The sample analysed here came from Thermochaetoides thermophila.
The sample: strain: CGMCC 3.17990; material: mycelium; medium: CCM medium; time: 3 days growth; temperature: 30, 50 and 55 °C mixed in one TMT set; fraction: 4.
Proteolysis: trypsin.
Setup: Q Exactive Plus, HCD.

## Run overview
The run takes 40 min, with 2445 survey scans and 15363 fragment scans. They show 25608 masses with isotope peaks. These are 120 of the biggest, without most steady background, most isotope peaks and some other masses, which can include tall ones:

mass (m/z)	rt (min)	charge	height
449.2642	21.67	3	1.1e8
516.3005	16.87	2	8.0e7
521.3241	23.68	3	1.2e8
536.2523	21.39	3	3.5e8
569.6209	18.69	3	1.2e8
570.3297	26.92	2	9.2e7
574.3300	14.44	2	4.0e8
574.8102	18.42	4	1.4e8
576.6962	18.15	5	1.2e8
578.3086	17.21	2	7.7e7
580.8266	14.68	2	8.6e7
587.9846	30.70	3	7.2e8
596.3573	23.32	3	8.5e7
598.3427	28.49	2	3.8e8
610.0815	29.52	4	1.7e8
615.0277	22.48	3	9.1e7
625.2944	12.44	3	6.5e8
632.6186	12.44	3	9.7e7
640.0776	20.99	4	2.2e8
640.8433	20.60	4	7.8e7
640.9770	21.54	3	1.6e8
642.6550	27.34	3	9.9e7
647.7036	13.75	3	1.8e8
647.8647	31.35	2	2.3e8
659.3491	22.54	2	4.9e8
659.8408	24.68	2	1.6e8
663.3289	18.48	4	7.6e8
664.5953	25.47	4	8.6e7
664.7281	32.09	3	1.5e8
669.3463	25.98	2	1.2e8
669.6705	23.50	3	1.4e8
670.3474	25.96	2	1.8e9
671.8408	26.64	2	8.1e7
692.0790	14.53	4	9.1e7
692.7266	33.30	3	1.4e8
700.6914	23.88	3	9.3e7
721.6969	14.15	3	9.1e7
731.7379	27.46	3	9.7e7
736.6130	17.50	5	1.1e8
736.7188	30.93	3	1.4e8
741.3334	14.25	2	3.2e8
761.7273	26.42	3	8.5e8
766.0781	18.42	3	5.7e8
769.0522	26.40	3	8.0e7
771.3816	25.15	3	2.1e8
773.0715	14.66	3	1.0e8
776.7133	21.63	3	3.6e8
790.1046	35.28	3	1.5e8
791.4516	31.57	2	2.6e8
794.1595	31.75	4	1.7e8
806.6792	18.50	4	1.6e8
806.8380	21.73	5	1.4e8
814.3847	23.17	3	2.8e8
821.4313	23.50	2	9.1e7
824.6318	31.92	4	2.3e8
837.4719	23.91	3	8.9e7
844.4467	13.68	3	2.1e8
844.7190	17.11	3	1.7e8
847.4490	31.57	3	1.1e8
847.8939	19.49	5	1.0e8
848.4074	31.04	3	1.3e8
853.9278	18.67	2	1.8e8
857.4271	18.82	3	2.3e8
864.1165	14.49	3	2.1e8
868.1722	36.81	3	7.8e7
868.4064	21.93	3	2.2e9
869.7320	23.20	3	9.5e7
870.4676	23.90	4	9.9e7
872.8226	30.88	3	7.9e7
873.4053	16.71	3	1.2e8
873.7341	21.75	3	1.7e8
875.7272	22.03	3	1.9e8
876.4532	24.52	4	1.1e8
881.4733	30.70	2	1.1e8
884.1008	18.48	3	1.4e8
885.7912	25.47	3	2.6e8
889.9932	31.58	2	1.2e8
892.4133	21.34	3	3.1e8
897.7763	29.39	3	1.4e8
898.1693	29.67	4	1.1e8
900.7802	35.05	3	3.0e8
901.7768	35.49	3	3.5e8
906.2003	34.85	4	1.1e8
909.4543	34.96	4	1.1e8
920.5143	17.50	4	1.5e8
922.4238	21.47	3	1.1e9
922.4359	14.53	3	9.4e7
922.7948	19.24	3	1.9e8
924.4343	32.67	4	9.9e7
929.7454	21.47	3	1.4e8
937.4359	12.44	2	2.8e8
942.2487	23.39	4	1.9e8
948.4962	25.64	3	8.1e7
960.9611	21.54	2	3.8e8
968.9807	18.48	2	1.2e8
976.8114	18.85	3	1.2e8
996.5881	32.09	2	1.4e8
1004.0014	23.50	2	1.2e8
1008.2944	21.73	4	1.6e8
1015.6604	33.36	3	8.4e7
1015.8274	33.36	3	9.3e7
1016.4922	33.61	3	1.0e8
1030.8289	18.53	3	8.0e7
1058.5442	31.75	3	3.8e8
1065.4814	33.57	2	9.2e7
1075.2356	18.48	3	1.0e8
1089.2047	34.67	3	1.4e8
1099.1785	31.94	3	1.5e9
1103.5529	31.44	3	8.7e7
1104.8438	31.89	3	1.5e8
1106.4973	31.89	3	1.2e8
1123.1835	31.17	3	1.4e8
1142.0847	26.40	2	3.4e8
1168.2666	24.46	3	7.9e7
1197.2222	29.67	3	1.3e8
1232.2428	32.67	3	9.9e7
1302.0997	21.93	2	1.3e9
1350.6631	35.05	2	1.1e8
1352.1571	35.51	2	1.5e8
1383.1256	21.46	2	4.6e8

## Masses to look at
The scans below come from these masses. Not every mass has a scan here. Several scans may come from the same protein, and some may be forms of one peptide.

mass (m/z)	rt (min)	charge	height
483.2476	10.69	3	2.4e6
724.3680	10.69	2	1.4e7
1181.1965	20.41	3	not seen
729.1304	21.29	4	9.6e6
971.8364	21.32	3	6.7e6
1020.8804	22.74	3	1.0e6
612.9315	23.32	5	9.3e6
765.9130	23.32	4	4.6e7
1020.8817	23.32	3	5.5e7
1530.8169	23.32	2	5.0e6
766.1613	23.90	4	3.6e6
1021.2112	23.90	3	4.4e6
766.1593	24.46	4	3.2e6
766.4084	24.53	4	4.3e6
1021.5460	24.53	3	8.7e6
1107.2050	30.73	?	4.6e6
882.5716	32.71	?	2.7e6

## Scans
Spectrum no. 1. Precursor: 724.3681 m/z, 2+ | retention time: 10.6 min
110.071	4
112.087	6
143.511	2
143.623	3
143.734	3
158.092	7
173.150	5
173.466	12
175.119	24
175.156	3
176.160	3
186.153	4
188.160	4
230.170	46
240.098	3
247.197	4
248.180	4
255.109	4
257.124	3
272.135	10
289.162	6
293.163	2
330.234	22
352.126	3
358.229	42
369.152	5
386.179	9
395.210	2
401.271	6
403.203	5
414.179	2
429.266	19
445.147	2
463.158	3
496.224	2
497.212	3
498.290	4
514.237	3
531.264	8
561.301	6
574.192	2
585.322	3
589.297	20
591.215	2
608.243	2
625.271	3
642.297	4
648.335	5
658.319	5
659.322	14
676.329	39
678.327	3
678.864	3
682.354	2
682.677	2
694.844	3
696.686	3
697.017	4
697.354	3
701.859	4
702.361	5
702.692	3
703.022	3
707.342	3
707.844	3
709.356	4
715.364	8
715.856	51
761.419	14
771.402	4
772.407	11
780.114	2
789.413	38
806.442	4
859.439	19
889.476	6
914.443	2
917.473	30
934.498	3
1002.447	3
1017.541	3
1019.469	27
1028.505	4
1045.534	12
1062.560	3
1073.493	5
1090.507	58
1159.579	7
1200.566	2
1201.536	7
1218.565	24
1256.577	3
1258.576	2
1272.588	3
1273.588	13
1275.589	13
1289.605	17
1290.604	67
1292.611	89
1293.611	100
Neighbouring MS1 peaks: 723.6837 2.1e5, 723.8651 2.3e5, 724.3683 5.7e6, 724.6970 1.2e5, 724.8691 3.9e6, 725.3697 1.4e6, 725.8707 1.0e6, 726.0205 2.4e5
Marked peaks: 1090.507 [y9], 715.856 [precursor-NH3^2+], 230.170 [cleaved tag], 358.229 [b1], 676.329 [b4], 789.413 [b5], 917.473 [b6], 1019.469 [y8], 175.119 [y1], 330.234 [a1], 589.297 [b3], 859.439 [y7], 429.266 [b2], 761.419 [a5], 659.322 [y5], 1045.534 [b7], 772.407 [y6], 272.135 [y2-NH3], 386.179 [y3-NH3], 531.264 [y4], 715.364 [precursor-H2O^2+], 158.092 [y1-NH3], 1159.579 [b8], 401.271 [a2], 561.301 [a3], 289.162 [y2], 112.087 [Imm-R-NH3], 889.476 [a6], 658.319 [b4-H2O], 648.335 [a4], 403.203 [y3], 771.402 [b5-H2O], 1028.505 [b7-NH3], 642.297 [y5-NH3], 257.124 [int. QQ], 514.237 [y4-NH3], 1002.447 [y8-NH3], 1017.541 [a7]
Potential peptides:
  [TMT6plex]-QAC[Carbamidomethyl]SIQQNNR [99%]

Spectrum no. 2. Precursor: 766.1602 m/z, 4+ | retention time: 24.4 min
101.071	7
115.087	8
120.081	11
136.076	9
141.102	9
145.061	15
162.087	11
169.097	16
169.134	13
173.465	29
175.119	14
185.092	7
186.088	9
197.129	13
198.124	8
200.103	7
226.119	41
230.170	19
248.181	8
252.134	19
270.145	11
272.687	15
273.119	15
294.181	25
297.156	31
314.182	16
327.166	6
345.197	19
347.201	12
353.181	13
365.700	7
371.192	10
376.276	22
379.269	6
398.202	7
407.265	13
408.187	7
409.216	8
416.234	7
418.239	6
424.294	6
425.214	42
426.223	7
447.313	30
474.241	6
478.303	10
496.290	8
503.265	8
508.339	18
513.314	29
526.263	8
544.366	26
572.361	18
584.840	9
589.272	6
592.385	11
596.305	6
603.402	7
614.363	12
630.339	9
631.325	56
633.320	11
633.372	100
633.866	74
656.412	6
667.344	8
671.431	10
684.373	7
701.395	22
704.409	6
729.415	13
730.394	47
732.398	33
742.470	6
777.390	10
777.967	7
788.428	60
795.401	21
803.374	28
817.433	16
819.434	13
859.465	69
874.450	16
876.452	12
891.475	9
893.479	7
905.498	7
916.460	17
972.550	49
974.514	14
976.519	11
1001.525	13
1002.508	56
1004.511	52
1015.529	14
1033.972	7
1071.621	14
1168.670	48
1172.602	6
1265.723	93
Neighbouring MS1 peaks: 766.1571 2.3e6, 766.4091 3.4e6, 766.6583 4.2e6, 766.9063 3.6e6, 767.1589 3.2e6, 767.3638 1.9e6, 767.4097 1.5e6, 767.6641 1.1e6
Marked peaks: 1265.723 [y12], 859.465 [y8], 788.428 [y7], 1002.508 [b8], 631.325 [b4], 972.550 [y9], 1168.670 [y11], 730.394 [b5], 425.214 [int. PQAQ], 226.119 [int. QP], 297.156 [int. QPA], 513.314 [y4], 294.181 [int. PPV], 701.395 [y6], 345.197 [b1], 252.134 [int. PAT-H2O], 230.170 [cleaved tag], 817.433 [b6], 169.097 [int. PA], 874.450 [b7], 273.119 [int. SGQ], 145.061 [int. SG], 1071.621 [y10], 175.119 [y1], 974.514 [a8], 407.265 [int. PPVI], 169.134 [int. PV-CO], 197.129 [int. PV], 614.363 [y5], 270.145 [int. PAT], 478.303 [int. PPVIA], 371.192 [int. PATT], 186.088 [int. GQ], 141.102 [int. PA-CO], 584.840 [y11^2+], 503.265 [b3], 496.290 [y4-NH3], 198.124 [int. QP-CO], 416.234 [b2], 684.373 [y6-NH3], 398.202 [int. QPAT], 101.071 [Imm-Q], 200.103 [int. QA], 596.305 [int. PATTPQ], 327.166 [int. TPQ]
Potential peptides:
  [TMT6plex]-N[Deamidated]ASQVSGQPATTPQAQPPVIASSTPLQR [99%]

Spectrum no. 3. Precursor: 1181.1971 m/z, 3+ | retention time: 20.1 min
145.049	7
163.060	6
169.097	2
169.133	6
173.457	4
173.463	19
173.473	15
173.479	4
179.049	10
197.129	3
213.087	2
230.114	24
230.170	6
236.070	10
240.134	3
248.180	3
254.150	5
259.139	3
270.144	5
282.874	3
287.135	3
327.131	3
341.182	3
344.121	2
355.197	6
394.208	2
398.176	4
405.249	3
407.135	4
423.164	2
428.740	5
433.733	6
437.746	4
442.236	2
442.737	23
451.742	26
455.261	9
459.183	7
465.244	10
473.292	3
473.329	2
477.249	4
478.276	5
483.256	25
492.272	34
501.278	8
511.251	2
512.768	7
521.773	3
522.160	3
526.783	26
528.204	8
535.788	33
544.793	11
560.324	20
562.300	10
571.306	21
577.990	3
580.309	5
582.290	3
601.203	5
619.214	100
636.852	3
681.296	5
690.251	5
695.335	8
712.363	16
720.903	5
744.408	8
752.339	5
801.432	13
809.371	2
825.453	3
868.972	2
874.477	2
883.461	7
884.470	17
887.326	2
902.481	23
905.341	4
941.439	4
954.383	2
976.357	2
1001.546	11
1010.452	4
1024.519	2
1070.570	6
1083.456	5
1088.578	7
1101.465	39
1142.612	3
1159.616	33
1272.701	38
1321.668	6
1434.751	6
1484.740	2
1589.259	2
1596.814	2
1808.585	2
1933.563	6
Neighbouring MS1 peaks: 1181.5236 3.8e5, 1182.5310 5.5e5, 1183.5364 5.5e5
Marked peaks: none made
Potential peptides: no peptide assigned

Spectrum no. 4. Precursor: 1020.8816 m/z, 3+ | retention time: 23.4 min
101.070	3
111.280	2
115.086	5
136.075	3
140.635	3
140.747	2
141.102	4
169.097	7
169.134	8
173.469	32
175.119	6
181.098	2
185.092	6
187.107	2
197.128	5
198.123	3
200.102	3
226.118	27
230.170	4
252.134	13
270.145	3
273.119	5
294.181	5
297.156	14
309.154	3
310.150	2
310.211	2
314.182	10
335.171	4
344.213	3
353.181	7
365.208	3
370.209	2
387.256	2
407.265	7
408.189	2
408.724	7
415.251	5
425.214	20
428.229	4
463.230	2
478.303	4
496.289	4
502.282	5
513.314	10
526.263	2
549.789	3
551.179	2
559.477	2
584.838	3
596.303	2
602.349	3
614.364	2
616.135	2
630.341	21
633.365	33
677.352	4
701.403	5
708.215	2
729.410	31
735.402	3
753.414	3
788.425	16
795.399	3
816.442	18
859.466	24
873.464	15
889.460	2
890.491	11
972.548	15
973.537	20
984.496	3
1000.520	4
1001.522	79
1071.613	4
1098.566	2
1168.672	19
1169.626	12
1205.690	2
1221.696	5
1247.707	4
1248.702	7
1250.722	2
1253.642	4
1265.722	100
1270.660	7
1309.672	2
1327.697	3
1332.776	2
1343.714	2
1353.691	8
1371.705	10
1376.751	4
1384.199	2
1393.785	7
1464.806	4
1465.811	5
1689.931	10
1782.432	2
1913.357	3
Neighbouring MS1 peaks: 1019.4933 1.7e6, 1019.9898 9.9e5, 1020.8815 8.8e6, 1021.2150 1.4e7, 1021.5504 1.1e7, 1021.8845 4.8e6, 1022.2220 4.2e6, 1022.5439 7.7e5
Against scan 2, this peptide measures about 0.99 Da lighter. Shared peaks include scan 2's y6, y7, y8, y9, y10, y11, y11^2+ and y12. Shifted by that mass: that scan's b1 to 344.213, b2 to 415.251, b3 to 502.282, b4 to 630.341, b5 to 729.410.
Marked peaks: 1265.722 [y12], 1001.522 [b8], 633.365 [y12^2+], 729.410 [b5], 226.118 [int. QP], 859.466 [y8], 630.341 [b4], 425.214 [int. PQAQ], 1168.672 [y11], 816.442 [b6], 788.425 [y7], 972.548 [y9], 873.464 [b7], 297.156 [int. QPA], 252.134 [int. PAT-H2O], 1169.626 [b10], 1371.705 [b12], 1689.931 [y16], 513.314 [y4], 1353.691 [b12-H2O], 169.134 [int. PV-CO], 1393.785 [y13], 1270.660 [b11], 1248.702 [y12-NH3], 169.097 [int. PA], 407.265 [int. PPVI], 175.119 [y1], 415.251 [b2], 701.403 [y6], 502.282 [b3], 294.181 [int. PPV], 1465.811 [y14 isotope], 273.119 [int. SGQ], 197.128 [int. PV], 230.170 [cleaved tag], 478.303 [int. PPVIA], 1253.642 [b11-NH3], 141.102 [int. PA-CO], 1071.613 [y10], 1464.806 [y14], 1376.751 [y13-NH3], 1247.707 [y12-H2O], 496.289 [y4-NH3], 198.123 [int. QP-CO], 584.838 [y11^2+], 602.349 [a4], 200.102 [int. QA], 344.213 [b1], 101.070 [Imm-Q], 984.496 [b8-NH3], 270.145 [int. PAT], 387.256 [a2], 1098.566 [b9], 310.211 [int. PVI], 1343.714 [a12], 187.107 [int. VS], 614.364 [y5], 596.303 [int. PATTPQ]
Potential peptides:
  [TMT6plex]-NASQVSGQPATTPQAQPPVIASSTPLQR [99%]

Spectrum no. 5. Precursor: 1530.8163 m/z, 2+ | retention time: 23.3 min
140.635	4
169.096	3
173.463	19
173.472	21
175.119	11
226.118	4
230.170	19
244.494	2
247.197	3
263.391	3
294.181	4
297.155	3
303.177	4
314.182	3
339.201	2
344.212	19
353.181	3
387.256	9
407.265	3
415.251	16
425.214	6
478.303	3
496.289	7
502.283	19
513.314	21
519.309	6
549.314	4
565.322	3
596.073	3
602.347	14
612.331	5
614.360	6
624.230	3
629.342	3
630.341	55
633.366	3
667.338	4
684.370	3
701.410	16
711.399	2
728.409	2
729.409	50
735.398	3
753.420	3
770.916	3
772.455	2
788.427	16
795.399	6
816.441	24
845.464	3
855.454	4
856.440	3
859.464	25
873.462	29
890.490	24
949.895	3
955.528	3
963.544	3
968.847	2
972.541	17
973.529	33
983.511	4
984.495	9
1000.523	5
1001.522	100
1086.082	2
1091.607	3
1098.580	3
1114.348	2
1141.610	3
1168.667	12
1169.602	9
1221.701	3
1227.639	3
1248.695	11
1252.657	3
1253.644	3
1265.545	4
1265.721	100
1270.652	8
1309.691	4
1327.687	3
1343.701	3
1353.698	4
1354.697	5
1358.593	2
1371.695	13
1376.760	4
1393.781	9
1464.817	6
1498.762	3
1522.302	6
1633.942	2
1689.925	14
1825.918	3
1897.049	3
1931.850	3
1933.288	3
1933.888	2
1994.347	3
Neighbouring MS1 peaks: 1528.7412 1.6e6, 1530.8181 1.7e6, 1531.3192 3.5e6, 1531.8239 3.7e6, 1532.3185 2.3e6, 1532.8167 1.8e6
The same neutral mass as scan 4, in a different charge state and at about the same time. The peaks in common include scan 4's y7, y8, y9, y11, y12, y13, y14 and y16.
Marked peaks: 1001.522 [b8], 1265.721 [y12], 630.341 [b4], 729.409 [b5], 973.529 [y19-NH3^2+], 873.462 [b7], 859.464 [y8], 816.441 [b6], 513.314 [y4], 230.170 [cleaved tag], 344.212 [b1], 502.283 [b3], 972.541 [y9], 788.427 [y7], 415.251 [b2], 701.410 [a5], 1689.925 [y16], 602.347 [a4], 1371.695 [b12], 1168.667 [y11], 175.119 [y1], 1248.695 [y12-NH3], 984.495 [b8-NH3], 387.256 [a2], 1169.602 [b10], 1393.781 [y13], 1270.652 [b11], 496.289 [y4-NH3], 1522.302 [precursor-NH3^2+], 614.360 [y5], 1464.817 [y14], 425.214 [int. PQAQ], 612.331 [b4-H2O], 1354.697 [b12-H2O isotope], 1353.698 [b12-H2O], 303.177 [y2], 855.454 [b7-H2O], 226.118 [int. QP], 983.511 [b8-H2O], 1376.760 [y13-NH3], 294.181 [int. PPV], 1141.610 [a10], 169.096 [int. PA], 297.155 [int. QPA], 955.528 [y9-NH3], 1252.657 [b11-H2O], 1098.580 [b9], 407.265 [int. PPVI], 845.464 [y16^2+], 478.303 [int. PPVIA], 856.440 [b7-NH3], 1253.644 [b11-NH3], 684.370 [y6-NH3], 1086.082 [y21-NH3^2+], 711.399 [b5-H2O], 339.201 [int. PLQ]
Potential peptides:
  [TMT6plex]-NASQVSGQPATTPQAQPPVIASSTPLQR [99%]

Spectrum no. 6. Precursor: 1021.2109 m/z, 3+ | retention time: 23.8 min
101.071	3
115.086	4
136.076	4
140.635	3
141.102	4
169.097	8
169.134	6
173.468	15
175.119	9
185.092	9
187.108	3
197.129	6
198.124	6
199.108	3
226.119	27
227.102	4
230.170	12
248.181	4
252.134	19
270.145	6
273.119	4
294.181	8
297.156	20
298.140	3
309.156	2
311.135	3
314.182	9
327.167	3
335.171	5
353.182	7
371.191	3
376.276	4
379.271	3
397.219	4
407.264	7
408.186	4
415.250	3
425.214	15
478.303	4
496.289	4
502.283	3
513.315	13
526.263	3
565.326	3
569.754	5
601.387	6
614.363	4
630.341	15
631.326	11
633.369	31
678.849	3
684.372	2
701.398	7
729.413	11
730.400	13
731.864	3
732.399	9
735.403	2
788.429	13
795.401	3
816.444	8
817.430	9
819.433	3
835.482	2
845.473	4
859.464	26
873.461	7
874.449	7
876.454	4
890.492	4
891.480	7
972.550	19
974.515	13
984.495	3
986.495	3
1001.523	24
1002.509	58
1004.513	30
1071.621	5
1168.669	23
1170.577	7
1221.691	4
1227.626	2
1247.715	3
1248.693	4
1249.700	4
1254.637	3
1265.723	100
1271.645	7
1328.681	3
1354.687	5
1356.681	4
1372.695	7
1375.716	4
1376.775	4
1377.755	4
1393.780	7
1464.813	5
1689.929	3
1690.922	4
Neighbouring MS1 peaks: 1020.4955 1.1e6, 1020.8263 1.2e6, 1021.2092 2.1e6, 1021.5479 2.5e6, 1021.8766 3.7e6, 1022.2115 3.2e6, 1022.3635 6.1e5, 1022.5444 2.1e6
Same neutral mass as scan 2, at another charge. A modification may sit on another residue here, which would move the fragments between the two sites. The peaks in common include that scan's y5, y6, y7, y8, y9, y10, y11 and y12.
Marked peaks: 1265.723 [y12], 1002.509 [b8], 633.369 [y12^2+], 226.119 [int. PQ], 859.464 [y8], 1168.669 [y11], 297.156 [int. PQA], 972.550 [y9], 252.134 [int. PAT-H2O], 425.214 [int. PQAQ], 630.341 [b4], 974.515 [a8], 788.429 [y7], 513.315 [y4], 230.170 [cleaved tag], 729.413 [b5], 175.119 [y1], 294.181 [int. PPV], 816.444 [b6], 169.097 [int. PA], 873.461 [b7], 407.264 [int. PPVI], 1393.780 [y13], 1372.695 [b12], 1271.645 [b11], 701.398 [y6], 270.145 [int. PAT], 169.134 [int. PV-CO], 198.124 [int. PQ-CO], 197.129 [int. PV], 1354.687 [b12-H2O], 1071.621 [y10], 1464.813 [y14], 1690.922 [y16 isotope], 845.473 [y16^2+], 141.102 [int. PA-CO], 1249.700 [y12-NH3 isotope], 1248.693 [y12-NH3], 496.289 [y4-NH3], 614.363 [y5], 478.303 [int. PPVIA], 227.102 [int. Q[Deamidated]P], 1689.929 [y16], 415.250 [b2], 327.167 [int. TPQ], 984.495 [b8-H2O], 502.283 [b3], 1247.715 [y12-H2O], 101.071 [Imm-Q], 199.108 [int. TP], 371.191 [int. PATT], 298.140 [int. Q[Deamidated]PA], 187.108 [int. VS], 309.156 [int. TPQ-H2O], 684.372 [y6-NH3]
Potential peptides:
  [TMT6plex]-NASQVSGQ[Deamidated]PATTPQAQPPVIASSTPLQR [75%]
  [TMT6plex]-NASQ[Deamidated]VSGQPATTPQAQPPVIASSTPLQR [20%]
The peaks do not settle the modification site.

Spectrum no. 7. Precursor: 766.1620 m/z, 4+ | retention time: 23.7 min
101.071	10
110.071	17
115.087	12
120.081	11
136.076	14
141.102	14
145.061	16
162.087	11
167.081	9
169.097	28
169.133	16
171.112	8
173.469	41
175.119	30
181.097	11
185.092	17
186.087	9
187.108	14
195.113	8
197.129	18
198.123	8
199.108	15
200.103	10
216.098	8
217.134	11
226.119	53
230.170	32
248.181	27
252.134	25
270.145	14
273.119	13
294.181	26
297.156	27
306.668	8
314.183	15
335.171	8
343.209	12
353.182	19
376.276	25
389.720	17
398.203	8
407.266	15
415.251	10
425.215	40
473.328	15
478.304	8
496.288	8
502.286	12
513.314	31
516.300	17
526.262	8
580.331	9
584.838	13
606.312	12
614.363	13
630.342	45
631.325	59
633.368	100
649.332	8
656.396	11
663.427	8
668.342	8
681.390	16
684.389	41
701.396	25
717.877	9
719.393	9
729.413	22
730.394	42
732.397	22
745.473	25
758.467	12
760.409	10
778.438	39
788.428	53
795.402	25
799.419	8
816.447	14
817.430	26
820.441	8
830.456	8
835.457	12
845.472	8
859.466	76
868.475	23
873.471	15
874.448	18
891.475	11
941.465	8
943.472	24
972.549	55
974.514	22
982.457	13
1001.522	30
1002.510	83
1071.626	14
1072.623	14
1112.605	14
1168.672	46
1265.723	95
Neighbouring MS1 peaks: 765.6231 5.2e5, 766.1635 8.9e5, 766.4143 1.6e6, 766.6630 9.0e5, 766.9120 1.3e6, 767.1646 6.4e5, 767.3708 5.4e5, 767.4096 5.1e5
Marked peaks: 633.368 [y12^2+], 1265.723 [y12], 859.466 [y8], 972.549 [y9], 788.428 [y7], 1168.672 [y11], 630.342 [b4], 425.215 [int. PQAQ], 230.170 [cleaved tag], 513.314 [y4], 1001.522 [b8], 175.119 [y1], 297.156 [int. QPA], 294.181 [int. PPV], 252.134 [int. PAT-H2O], 701.396 [y6], 729.413 [b5], 873.471 [b7], 407.266 [int. PPVI], 270.145 [int. PAT], 816.447 [b6], 1072.623 [y10 isotope], 1071.626 [y10], 584.838 [y11^2+], 273.119 [int. SGQ], 614.363 [y5], 502.286 [b3], 101.071 [Imm-Q], 415.251 [b2], 398.203 [int. QPAT], 478.304 [int. PPVIA], 496.288 [y4-NH3], 845.472 [y16^2+], 799.419 [b6-NH3]
Potential peptides:
  [TMT6plex]-NASQVSGQPATTPQAQPPVIASSTPLQR isolated at M+1 [65%]
  [TMT6plex]-NASQ[Deamidated]VSGQPATTPQAQPPVIASSTPLQR [15%]
  anything else [20%]
The extra dalton could be deamidation or an isotope peak.

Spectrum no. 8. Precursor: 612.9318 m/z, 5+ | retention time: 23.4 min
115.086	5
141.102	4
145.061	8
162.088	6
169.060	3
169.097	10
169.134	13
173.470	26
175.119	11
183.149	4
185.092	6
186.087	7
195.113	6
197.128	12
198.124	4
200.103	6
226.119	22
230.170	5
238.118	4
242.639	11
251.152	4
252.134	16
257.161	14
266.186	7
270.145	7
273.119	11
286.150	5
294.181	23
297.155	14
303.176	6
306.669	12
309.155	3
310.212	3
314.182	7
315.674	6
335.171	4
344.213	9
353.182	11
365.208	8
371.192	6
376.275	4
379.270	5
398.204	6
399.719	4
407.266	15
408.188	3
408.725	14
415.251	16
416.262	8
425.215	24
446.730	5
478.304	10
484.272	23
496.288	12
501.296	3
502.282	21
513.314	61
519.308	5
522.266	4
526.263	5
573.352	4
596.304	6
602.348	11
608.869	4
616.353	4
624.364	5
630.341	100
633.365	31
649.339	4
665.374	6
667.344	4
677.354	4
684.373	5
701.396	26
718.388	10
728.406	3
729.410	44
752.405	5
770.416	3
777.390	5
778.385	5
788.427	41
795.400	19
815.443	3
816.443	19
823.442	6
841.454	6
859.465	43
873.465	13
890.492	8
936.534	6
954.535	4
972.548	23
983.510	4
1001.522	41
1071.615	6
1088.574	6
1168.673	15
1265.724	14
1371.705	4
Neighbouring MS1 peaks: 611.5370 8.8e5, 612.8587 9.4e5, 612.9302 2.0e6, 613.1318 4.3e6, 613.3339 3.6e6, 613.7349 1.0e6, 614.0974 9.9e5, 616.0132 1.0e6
The same neutral mass as scan 4, at another charge and at about the same time. Shared peaks include scan 4's y6, y7, y8, y9, y10, y11, y12 and y12^2+.
Marked peaks: 630.341 [b4], 513.314 [y4], 729.410 [b5], 859.465 [y8], 1001.522 [b8], 788.427 [y7], 633.365 [y12^2+], 701.396 [y6], 425.215 [int. PQAQ], 294.181 [int. PPV], 484.272 [b3-H2O], 972.548 [y9], 226.119 [int. QP], 502.282 [b3], 816.443 [b6], 415.251 [b2], 252.134 [int. PAT-H2O], 407.266 [int. PPVI], 1168.673 [y11], 257.161 [y4^2+], 297.155 [int. QPA], 1265.724 [y12], 169.134 [int. PV-CO], 873.465 [b7], 496.288 [y4-NH3], 197.128 [int. PV], 602.348 [a4], 175.119 [y1], 273.119 [int. SGQ], 169.097 [int. PA], 478.304 [int. PPVIA], 344.213 [b1], 416.262 [y3], 145.061 [int. SG], 186.087 [int. GQ], 270.145 [int. PAT], 200.103 [int. QA], 195.113 [int. PP], 596.304 [int. PATTPQ], 371.192 [int. PATT], 303.176 [y2], 1071.615 [y10], 841.454 [y8-H2O], 398.204 [int. QPAT], 230.170 [cleaved tag], 684.373 [y6-NH3], 286.150 [y2-NH3], 624.364 [y12-H2O^2+], 198.124 [int. QP-CO], 141.102 [int. PA-CO], 954.535 [y9-H2O], 983.510 [b8-H2O], 1371.705 [b12], 522.266 [int. PQAQP], 770.416 [y7-H2O], 310.212 [int. PVI]
Potential peptides:
  [TMT6plex]-NASQVSGQPATTPQAQPPVIASSTPLQR [99%]

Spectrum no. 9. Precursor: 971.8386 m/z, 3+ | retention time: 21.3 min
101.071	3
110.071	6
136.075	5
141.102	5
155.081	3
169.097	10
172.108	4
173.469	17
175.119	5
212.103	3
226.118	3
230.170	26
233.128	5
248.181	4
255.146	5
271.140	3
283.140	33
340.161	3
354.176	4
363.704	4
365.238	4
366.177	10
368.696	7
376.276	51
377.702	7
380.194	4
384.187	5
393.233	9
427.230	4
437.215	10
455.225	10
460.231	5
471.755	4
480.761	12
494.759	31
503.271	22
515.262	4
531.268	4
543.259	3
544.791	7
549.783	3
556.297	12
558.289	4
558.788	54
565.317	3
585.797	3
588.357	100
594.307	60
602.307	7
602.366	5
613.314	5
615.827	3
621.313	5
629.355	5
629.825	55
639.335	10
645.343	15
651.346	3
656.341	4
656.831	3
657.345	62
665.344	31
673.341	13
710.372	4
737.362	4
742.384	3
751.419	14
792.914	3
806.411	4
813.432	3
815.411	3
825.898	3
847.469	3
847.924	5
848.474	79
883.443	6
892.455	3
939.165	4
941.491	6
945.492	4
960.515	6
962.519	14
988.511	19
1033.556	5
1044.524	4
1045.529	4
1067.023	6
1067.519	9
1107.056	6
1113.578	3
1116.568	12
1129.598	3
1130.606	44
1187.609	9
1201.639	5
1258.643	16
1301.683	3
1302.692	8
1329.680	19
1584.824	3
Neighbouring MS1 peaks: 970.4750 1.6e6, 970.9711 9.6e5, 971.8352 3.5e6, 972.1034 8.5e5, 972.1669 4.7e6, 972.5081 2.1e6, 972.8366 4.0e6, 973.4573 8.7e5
Marked peaks: 588.357 [y3], 848.474 [y5], 657.345 [b3], 594.307 [b8^2+], 629.825 [b9^2+], 558.788 [b7^2+], 376.276 [y1], 1130.606 [y8], 283.140 [int. PGQ], 665.344 [b10^2+], 494.759 [b6^2+], 230.170 [cleaved tag], 1329.680 [b10], 988.511 [b6], 1258.643 [b9], 962.519 [y6], 751.419 [y4], 556.297 [b2], 1116.568 [b7], 169.097 [int. AP], 455.225 [int. PGQTA], 639.335 [b3-H2O], 1187.609 [b8], 393.233 [b1], 1302.692 [y10], 602.307 [int. PPHQAA], 883.443 [b15-H2O^2+], 960.515 [a6], 110.071 [Imm-H], 460.231 [int. PPHQ], 621.313 [b9-NH3^2+], 629.355 [a3], 141.102 [int. AP-CO], 384.187 [int. PGQT], 1201.639 [y9], 136.075 [Imm-Y], 1033.556 [y7], 847.924 [b14-H2O^2+], 380.194 [int. PANP], 354.176 [int. APGQ], 656.341 [b10-H2O^2+], 806.411 [b13^2+], 945.492 [y6-NH3], 531.268 [int. PPHQA], 365.238 [a1], 549.783 [b7-H2O^2+], 155.081 [int. PG], 892.455 [b15^2+], 271.140 [int. QAA], 543.259 [int. PANPY], 656.831 [b10-NH3^2+], 585.797 [b8-NH3^2+], 1113.578 [y8-NH3], 101.071 [Imm-Q], 226.118 [int. APG], 742.384 [b12^2+], 792.914 [y13^2+], 212.103 [int. NP], 1584.824 [y13], 1301.683 [a10]
Potential peptides:
  [TMT6plex]-YYTPPHQAAAPGQTAPANPYPDK[TMT6plex] [99%]

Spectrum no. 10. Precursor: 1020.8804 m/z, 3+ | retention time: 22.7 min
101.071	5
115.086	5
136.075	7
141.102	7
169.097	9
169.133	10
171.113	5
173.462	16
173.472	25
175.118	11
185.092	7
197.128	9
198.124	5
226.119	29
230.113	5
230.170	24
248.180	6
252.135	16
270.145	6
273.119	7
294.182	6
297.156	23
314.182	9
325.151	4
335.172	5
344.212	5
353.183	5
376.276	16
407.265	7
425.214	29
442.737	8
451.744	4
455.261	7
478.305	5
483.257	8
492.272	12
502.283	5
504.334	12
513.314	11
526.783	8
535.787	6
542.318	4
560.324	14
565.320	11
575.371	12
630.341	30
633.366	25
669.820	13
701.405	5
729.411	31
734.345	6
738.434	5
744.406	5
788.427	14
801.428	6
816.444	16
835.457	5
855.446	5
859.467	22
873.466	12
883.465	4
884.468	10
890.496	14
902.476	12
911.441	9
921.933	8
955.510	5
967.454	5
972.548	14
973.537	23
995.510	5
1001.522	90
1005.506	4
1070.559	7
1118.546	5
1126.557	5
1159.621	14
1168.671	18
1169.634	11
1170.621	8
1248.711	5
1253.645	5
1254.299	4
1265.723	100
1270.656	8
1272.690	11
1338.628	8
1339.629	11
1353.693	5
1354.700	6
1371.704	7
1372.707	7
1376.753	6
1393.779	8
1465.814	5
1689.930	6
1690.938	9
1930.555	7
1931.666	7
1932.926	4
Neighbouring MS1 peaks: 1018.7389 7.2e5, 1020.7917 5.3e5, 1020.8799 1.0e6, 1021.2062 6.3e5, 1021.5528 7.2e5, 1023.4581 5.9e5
The same neutral mass as scan 5, in a different charge state. Recurring here: that scan's y4, y7, y8, y9, y11, y12, y13 and y16.
Marked peaks: 1265.723 [y12], 1001.522 [b8], 729.411 [b5], 630.341 [b4], 226.119 [int. QP], 425.214 [int. PQAQ], 633.366 [y12^2+], 230.170 [cleaved tag], 297.156 [int. QPA], 859.467 [y8], 1168.671 [y11], 252.135 [int. PAT-H2O], 816.444 [b6], 972.548 [y9], 788.427 [y7], 873.466 [b7], 175.118 [y1], 513.314 [y4], 169.133 [int. PV-CO], 197.128 [int. PV], 169.097 [int. PA], 1690.938 [y16 isotope], 1270.656 [b11], 1393.779 [y13], 273.119 [int. SGQ], 141.102 [int. PA-CO], 1372.707 [b12 isotope], 407.265 [int. PPVI], 1371.704 [b12], 270.145 [int. PAT], 1689.930 [y16], 1376.753 [y13-NH3], 294.182 [int. PPV], 1354.700 [b12-H2O isotope], 101.071 [Imm-Q], 855.446 [b7-H2O], 198.124 [int. QP-CO], 478.305 [int. PPVIA], 344.212 [b1], 502.283 [b3], 1353.693 [b12-H2O], 1253.645 [b11-NH3]
Potential peptides:
  [TMT6plex]-NASQVSGQPATTPQAQPPVIASSTPLQR [99%]

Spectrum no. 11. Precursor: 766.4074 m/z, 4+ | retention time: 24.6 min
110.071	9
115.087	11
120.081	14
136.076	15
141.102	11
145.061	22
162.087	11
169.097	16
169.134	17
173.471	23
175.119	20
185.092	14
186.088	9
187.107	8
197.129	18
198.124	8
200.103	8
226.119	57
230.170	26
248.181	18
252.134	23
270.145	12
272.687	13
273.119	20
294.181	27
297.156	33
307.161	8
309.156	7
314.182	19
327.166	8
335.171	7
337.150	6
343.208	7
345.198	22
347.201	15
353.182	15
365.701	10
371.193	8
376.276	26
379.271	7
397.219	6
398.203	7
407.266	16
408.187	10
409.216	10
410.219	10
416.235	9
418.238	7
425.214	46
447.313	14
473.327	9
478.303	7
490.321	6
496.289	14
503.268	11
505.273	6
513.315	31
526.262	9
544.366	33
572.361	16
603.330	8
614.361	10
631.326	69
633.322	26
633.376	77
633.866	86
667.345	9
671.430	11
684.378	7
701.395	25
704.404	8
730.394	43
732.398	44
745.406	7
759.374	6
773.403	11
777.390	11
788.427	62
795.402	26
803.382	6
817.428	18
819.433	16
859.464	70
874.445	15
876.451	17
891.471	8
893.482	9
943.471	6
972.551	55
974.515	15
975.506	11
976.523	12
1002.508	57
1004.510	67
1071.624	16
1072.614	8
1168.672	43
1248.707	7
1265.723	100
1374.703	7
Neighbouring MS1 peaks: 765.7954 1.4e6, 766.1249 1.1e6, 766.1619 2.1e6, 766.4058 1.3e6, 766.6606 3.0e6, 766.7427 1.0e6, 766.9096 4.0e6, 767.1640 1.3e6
Marked peaks: 1265.723 [y12], 859.464 [y8], 631.326 [b4], 788.427 [y7], 1002.508 [b8], 972.551 [y9], 425.214 [int. PQAQ], 1168.672 [y11], 730.394 [b5], 297.156 [int. QPA], 513.315 [y4], 294.181 [int. PPV], 230.170 [cleaved tag], 701.395 [y6], 252.134 [int. PAT-H2O], 345.198 [b1], 273.119 [int. SGQ], 175.119 [y1], 817.428 [b6], 407.266 [int. PPVI], 1071.624 [y10], 874.445 [b7], 974.515 [a8], 496.289 [y4-NH3], 270.145 [int. PAT], 503.268 [b3], 614.361 [y5], 416.235 [b2], 371.193 [int. PATT], 327.166 [int. TPQ], 603.330 [a4], 309.156 [int. TPQ-H2O], 398.203 [int. QPAT], 478.303 [int. PPVIA], 1248.707 [y12-NH3]
Potential peptides:
  [TMT6plex]-N[Deamidated]ASQVSGQPATTPQAQPPVIASSTPLQR isolated at M+1 [80%]
  [TMT6plex]-N[Deamidated]ASQVSGQPATTPQ[Deamidated]AQPPVIASSTPLQR [5%]
  anything else [15%]
The extra dalton could be deamidation or an isotope peak.

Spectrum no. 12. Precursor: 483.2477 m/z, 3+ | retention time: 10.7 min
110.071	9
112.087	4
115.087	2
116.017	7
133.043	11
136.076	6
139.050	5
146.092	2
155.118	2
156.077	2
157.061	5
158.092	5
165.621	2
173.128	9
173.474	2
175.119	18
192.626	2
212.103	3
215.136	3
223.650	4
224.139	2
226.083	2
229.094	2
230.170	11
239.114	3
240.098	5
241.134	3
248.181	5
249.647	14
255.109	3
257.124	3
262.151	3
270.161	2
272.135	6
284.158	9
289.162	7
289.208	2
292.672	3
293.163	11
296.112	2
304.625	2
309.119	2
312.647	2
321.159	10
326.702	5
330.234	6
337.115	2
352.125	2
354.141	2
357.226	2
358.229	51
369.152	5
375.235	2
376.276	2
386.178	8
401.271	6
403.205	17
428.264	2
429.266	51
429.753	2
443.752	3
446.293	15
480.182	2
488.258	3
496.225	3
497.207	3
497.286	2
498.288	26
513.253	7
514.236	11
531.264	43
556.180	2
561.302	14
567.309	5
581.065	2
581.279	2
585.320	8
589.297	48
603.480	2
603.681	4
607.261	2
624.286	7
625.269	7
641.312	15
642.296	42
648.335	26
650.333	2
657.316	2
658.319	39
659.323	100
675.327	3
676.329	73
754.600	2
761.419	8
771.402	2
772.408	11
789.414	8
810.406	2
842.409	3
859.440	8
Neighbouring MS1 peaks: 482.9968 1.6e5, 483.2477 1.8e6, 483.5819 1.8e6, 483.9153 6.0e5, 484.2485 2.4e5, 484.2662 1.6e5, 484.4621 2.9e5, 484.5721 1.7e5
Same neutral mass as scan 1, in a different charge state and at about the same time. Recurring here: that scan's b5, y1, y2, y3, y4, y5, y6 and y7.
Marked peaks: 659.323 [y5], 676.329 [b4], 358.229 [b1], 429.266 [b2], 589.297 [b3], 531.264 [y4], 642.296 [y5-NH3], 658.319 [b4-H2O], 648.335 [a4], 175.119 [y1], 403.205 [y3], 561.302 [a3], 514.236 [y4-NH3], 772.408 [y6], 133.043 [Imm-C(cam)], 230.170 [cleaved tag], 789.414 [b5], 859.440 [y7], 761.419 [a5], 386.178 [y3-NH3], 289.162 [y2], 513.253 [y4-H2O], 330.234 [a1], 272.135 [y2-NH3], 401.271 [a2], 158.092 [y1-NH3], 112.087 [Imm-R-NH3], 842.409 [y7-NH3], 257.124 [int. QQ], 771.402 [b5-H2O], 229.094 [int. NN]
Potential peptides:
  [TMT6plex]-QAC[Carbamidomethyl]SIQQNNR [99%]

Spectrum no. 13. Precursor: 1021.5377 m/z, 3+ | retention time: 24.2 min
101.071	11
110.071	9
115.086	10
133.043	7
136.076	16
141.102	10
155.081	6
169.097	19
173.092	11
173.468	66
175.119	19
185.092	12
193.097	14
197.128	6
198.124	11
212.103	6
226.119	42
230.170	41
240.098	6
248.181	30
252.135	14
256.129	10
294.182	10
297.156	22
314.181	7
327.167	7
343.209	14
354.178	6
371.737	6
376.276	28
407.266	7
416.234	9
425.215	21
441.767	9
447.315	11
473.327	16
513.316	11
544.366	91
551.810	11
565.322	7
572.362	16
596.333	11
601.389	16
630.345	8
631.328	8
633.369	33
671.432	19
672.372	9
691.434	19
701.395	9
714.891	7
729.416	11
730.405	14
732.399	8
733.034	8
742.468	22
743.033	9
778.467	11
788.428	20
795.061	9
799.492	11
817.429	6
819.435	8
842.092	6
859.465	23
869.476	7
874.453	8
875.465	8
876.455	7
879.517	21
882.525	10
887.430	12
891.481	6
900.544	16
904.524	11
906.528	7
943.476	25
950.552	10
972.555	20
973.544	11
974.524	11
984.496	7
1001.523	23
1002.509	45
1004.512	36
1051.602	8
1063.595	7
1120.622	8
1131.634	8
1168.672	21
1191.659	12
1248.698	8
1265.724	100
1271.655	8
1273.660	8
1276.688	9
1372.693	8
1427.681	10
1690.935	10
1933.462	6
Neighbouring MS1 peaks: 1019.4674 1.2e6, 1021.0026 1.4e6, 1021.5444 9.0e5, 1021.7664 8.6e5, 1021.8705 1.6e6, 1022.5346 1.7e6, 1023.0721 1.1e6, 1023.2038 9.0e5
Marked peaks: 1265.724 [y12], 1002.509 [b8], 230.170 [cleaved tag], 633.369 [y12^2+], 859.465 [y8], 297.156 [int. QPA], 1168.672 [y11], 788.428 [y7], 972.555 [y9], 175.119 [y1], 730.405 [b5], 101.071 [Imm-Q], 513.316 [y4], 294.182 [int. PPV], 1690.935 [y16], 701.395 [y6], 416.234 [b2], 874.453 [b7], 631.328 [b4], 1248.698 [y12-NH3], 1271.655 [b11], 1372.693 [b12], 984.496 [b8-H2O], 407.266 [int. PPVI], 817.429 [b6], 354.178 [int. GQPA]
Potential peptides:
  [TMT6plex]-N[Deamidated]ASQVSGQPATTPQ[Deamidated]AQPPVIASSTPLQR [35%]
  [TMT6plex]-N[Deamidated]ASQVSGQPATTPQAQ[Deamidated]PPVIASSTPLQR [30%]
  [TMT6plex]-N[Deamidated]ASQVSGQPATTPQAQPPVIASSTPLQR isolated at M+1 [30%]

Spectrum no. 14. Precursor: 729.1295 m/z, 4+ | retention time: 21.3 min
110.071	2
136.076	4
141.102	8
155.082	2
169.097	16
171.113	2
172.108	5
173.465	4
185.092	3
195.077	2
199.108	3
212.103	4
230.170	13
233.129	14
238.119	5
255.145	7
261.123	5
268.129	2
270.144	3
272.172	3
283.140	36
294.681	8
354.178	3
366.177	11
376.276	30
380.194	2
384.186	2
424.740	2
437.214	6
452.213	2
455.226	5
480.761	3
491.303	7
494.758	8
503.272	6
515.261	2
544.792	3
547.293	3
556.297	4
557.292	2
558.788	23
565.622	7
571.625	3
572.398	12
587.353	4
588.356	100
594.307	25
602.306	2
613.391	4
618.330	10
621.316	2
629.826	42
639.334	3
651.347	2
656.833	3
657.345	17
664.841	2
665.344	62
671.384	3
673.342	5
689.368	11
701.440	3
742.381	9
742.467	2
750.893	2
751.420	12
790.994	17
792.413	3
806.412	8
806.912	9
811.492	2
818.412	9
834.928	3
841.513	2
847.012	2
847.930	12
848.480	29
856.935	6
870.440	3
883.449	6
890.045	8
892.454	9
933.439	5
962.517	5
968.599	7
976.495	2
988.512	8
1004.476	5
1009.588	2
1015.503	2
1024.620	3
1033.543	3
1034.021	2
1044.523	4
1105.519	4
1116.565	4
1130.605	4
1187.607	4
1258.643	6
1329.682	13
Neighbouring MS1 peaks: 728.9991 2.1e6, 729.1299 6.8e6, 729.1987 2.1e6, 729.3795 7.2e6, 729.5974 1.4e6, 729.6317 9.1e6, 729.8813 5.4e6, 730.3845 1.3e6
The same neutral mass as scan 9, in a different charge state and at about the same time. Shared peaks include scan 9's b15^2+, y1, y3, y4, y5, y6, y7 and y8.
Marked peaks: 588.356 [y3], 665.344 [b10^2+], 629.826 [b9^2+], 283.140 [int. PGQ], 376.276 [y1], 848.480 [y5], 594.307 [b8^2+], 558.788 [b7^2+], 657.345 [b3], 169.097 [int. AP], 233.129 [int. PY-CO], 230.170 [cleaved tag], 1329.682 [b10], 847.930 [b14-H2O^2+], 751.420 [y4], 892.454 [b15^2+], 742.381 [b12^2+], 806.912 [b13^2+ isotope], 806.412 [b13^2+], 294.681 [y3^2+], 494.758 [b6^2+], 141.102 [int. AP-CO], 988.512 [b6], 491.303 [y2], 883.449 [b15-H2O^2+], 856.935 [b14^2+], 1258.643 [b9], 455.226 [int. PGQTA], 261.123 [int. PY], 962.517 [y6], 212.103 [int. NP], 1116.565 [b7], 136.076 [Imm-Y], 1130.605 [y8], 556.297 [b2], 1187.607 [b8], 354.178 [int. APGQ], 270.144 [int. TAP], 199.108 [int. TP], 639.334 [b3-H2O], 656.833 [b10-NH3^2+], 1033.543 [y7], 557.292 [y8-NH3^2+], 424.740 [y5^2+], 110.071 [Imm-H], 171.113 [int. TP-CO], 602.306 [int. PPHQAA], 155.082 [int. PG], 384.186 [int. PGQT], 380.194 [int. PANP], 976.495 [b17^2+], 621.316 [b9-NH3^2+]
Potential peptides:
  [TMT6plex]-YYTPPHQAAAPGQTAPANPYPDK[TMT6plex] [99%]

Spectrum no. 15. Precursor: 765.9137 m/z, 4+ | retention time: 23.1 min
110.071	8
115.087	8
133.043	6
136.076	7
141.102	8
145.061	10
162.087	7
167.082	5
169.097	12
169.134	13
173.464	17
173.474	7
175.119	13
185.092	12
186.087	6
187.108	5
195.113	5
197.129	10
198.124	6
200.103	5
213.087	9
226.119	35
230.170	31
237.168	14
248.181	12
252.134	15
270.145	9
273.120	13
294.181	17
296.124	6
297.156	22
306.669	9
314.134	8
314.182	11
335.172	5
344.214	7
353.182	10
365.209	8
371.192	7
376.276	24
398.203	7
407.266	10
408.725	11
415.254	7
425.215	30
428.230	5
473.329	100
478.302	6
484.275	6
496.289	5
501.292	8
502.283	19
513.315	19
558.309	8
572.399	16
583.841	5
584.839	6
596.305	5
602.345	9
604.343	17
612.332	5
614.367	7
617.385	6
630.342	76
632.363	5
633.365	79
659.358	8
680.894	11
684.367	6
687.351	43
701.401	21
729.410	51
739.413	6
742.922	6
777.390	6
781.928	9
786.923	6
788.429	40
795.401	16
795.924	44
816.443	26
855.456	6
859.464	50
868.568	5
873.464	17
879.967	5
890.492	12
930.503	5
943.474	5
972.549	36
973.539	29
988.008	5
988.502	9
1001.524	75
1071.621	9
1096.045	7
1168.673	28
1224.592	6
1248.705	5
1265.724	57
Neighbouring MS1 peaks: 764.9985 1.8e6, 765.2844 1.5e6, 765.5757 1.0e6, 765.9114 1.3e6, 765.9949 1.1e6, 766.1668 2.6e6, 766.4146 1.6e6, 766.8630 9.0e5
Same neutral mass as scan 4, at another charge and at about the same time. Shared peaks include scan 4's y7, y8, y9, y10, y11, y11^2+, y12 and y12^2+.
Marked peaks: 633.365 [y12^2+], 630.342 [b4], 1001.524 [b8], 1265.724 [y12], 729.410 [b5], 859.464 [y8], 788.429 [y7], 972.549 [y9], 226.119 [int. QP], 230.170 [cleaved tag], 425.215 [int. PQAQ], 1168.673 [y11], 816.443 [b6], 297.156 [int. QPA], 701.401 [y6], 513.315 [y4], 502.283 [b3], 294.181 [int. PPV], 873.464 [b7], 252.134 [int. PAT-H2O], 175.119 [y1], 169.134 [int. PV-CO], 273.120 [int. SGQ], 169.097 [int. PA], 145.061 [int. SG], 197.129 [int. PV], 407.266 [int. PPVI], 1071.621 [y10], 270.145 [int. PAT], 602.345 [a4], 141.102 [int. PA-CO], 344.214 [b1], 614.367 [y5], 398.203 [int. QPAT], 415.254 [b2], 371.192 [int. PATT], 584.839 [y11^2+], 855.456 [b7-H2O], 484.275 [b3-H2O], 478.302 [int. PPVIA], 186.087 [int. GQ], 198.124 [int. QP-CO], 684.367 [y6-NH3], 596.305 [int. PATTPQ], 187.108 [int. VS], 200.103 [int. QA], 195.113 [int. PP], 496.289 [y4-NH3], 612.332 [b4-H2O], 1248.705 [y12-NH3]
Potential peptides:
  [TMT6plex]-NASQVSGQPATTPQAQPPVIASSTPLQR [99%]

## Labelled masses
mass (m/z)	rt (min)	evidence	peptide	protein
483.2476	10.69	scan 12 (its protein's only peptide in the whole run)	[TMT6plex]-QAC[Carbamidomethyl]SIQQNNR	Fe2OG dioxygenase domain-containing protein (G0SG45) (rests on one peptide)
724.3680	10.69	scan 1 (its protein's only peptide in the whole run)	[TMT6plex]-QAC[Carbamidomethyl]SIQQNNR	Fe2OG dioxygenase domain-containing protein (G0SG45) (rests on one peptide)
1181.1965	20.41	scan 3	not assigned	-
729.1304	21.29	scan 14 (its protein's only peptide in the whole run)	[TMT6plex]-YYTPPHQAAAPGQTAPANPYPDK[TMT6plex]	Coatomer subunit zeta (G0SCG5) (rests on one peptide)
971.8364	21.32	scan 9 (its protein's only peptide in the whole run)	[TMT6plex]-YYTPPHQAAAPGQTAPANPYPDK[TMT6plex]	Coatomer subunit zeta (G0SCG5) (rests on one peptide)
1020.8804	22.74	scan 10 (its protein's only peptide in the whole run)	[TMT6plex]-NASQVSGQPATTPQAQPPVIASSTPLQR	MIF4G domain-containing protein (G0SFP0) (rests on one peptide)
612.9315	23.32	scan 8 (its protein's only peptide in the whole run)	[TMT6plex]-NASQVSGQPATTPQAQPPVIASSTPLQR	MIF4G domain-containing protein (G0SFP0) (rests on one peptide)
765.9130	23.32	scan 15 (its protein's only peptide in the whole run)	[TMT6plex]-NASQVSGQPATTPQAQPPVIASSTPLQR	MIF4G domain-containing protein (G0SFP0) (rests on one peptide)
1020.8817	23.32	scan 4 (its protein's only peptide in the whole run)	[TMT6plex]-NASQVSGQPATTPQAQPPVIASSTPLQR	MIF4G domain-containing protein (G0SFP0) (rests on one peptide)
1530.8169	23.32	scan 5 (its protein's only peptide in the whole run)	[TMT6plex]-NASQVSGQPATTPQAQPPVIASSTPLQR	MIF4G domain-containing protein (G0SFP0) (rests on one peptide)
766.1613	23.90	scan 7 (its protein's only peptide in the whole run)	[TMT6plex]-NASQVSGQPATTPQAQPPVIASSTPLQR isolated at M+1 (uncertain)	MIF4G domain-containing protein (G0SFP0) (rests on one peptide)
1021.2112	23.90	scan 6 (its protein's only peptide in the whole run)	[TMT6plex]-NASQVSGQ[Deamidated]PATTPQAQPPVIASSTPLQR (site uncertain)	MIF4G domain-containing protein (G0SFP0) (rests on one peptide)
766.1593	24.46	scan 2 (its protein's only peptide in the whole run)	[TMT6plex]-N[Deamidated]ASQVSGQPATTPQAQPPVIASSTPLQR	MIF4G domain-containing protein (G0SFP0) (rests on one peptide)
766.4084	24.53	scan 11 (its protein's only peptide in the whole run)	[TMT6plex]-N[Deamidated]ASQVSGQPATTPQAQPPVIASSTPLQR isolated at M+1 (uncertain)	MIF4G domain-containing protein (G0SFP0) (rests on one peptide)
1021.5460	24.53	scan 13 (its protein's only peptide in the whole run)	[TMT6plex]-N[Deamidated]ASQVSGQPATTPQ[Deamidated]AQPPVIASSTPLQR (modification uncertain)	MIF4G domain-containing protein (G0SFP0) (rests on one peptide)
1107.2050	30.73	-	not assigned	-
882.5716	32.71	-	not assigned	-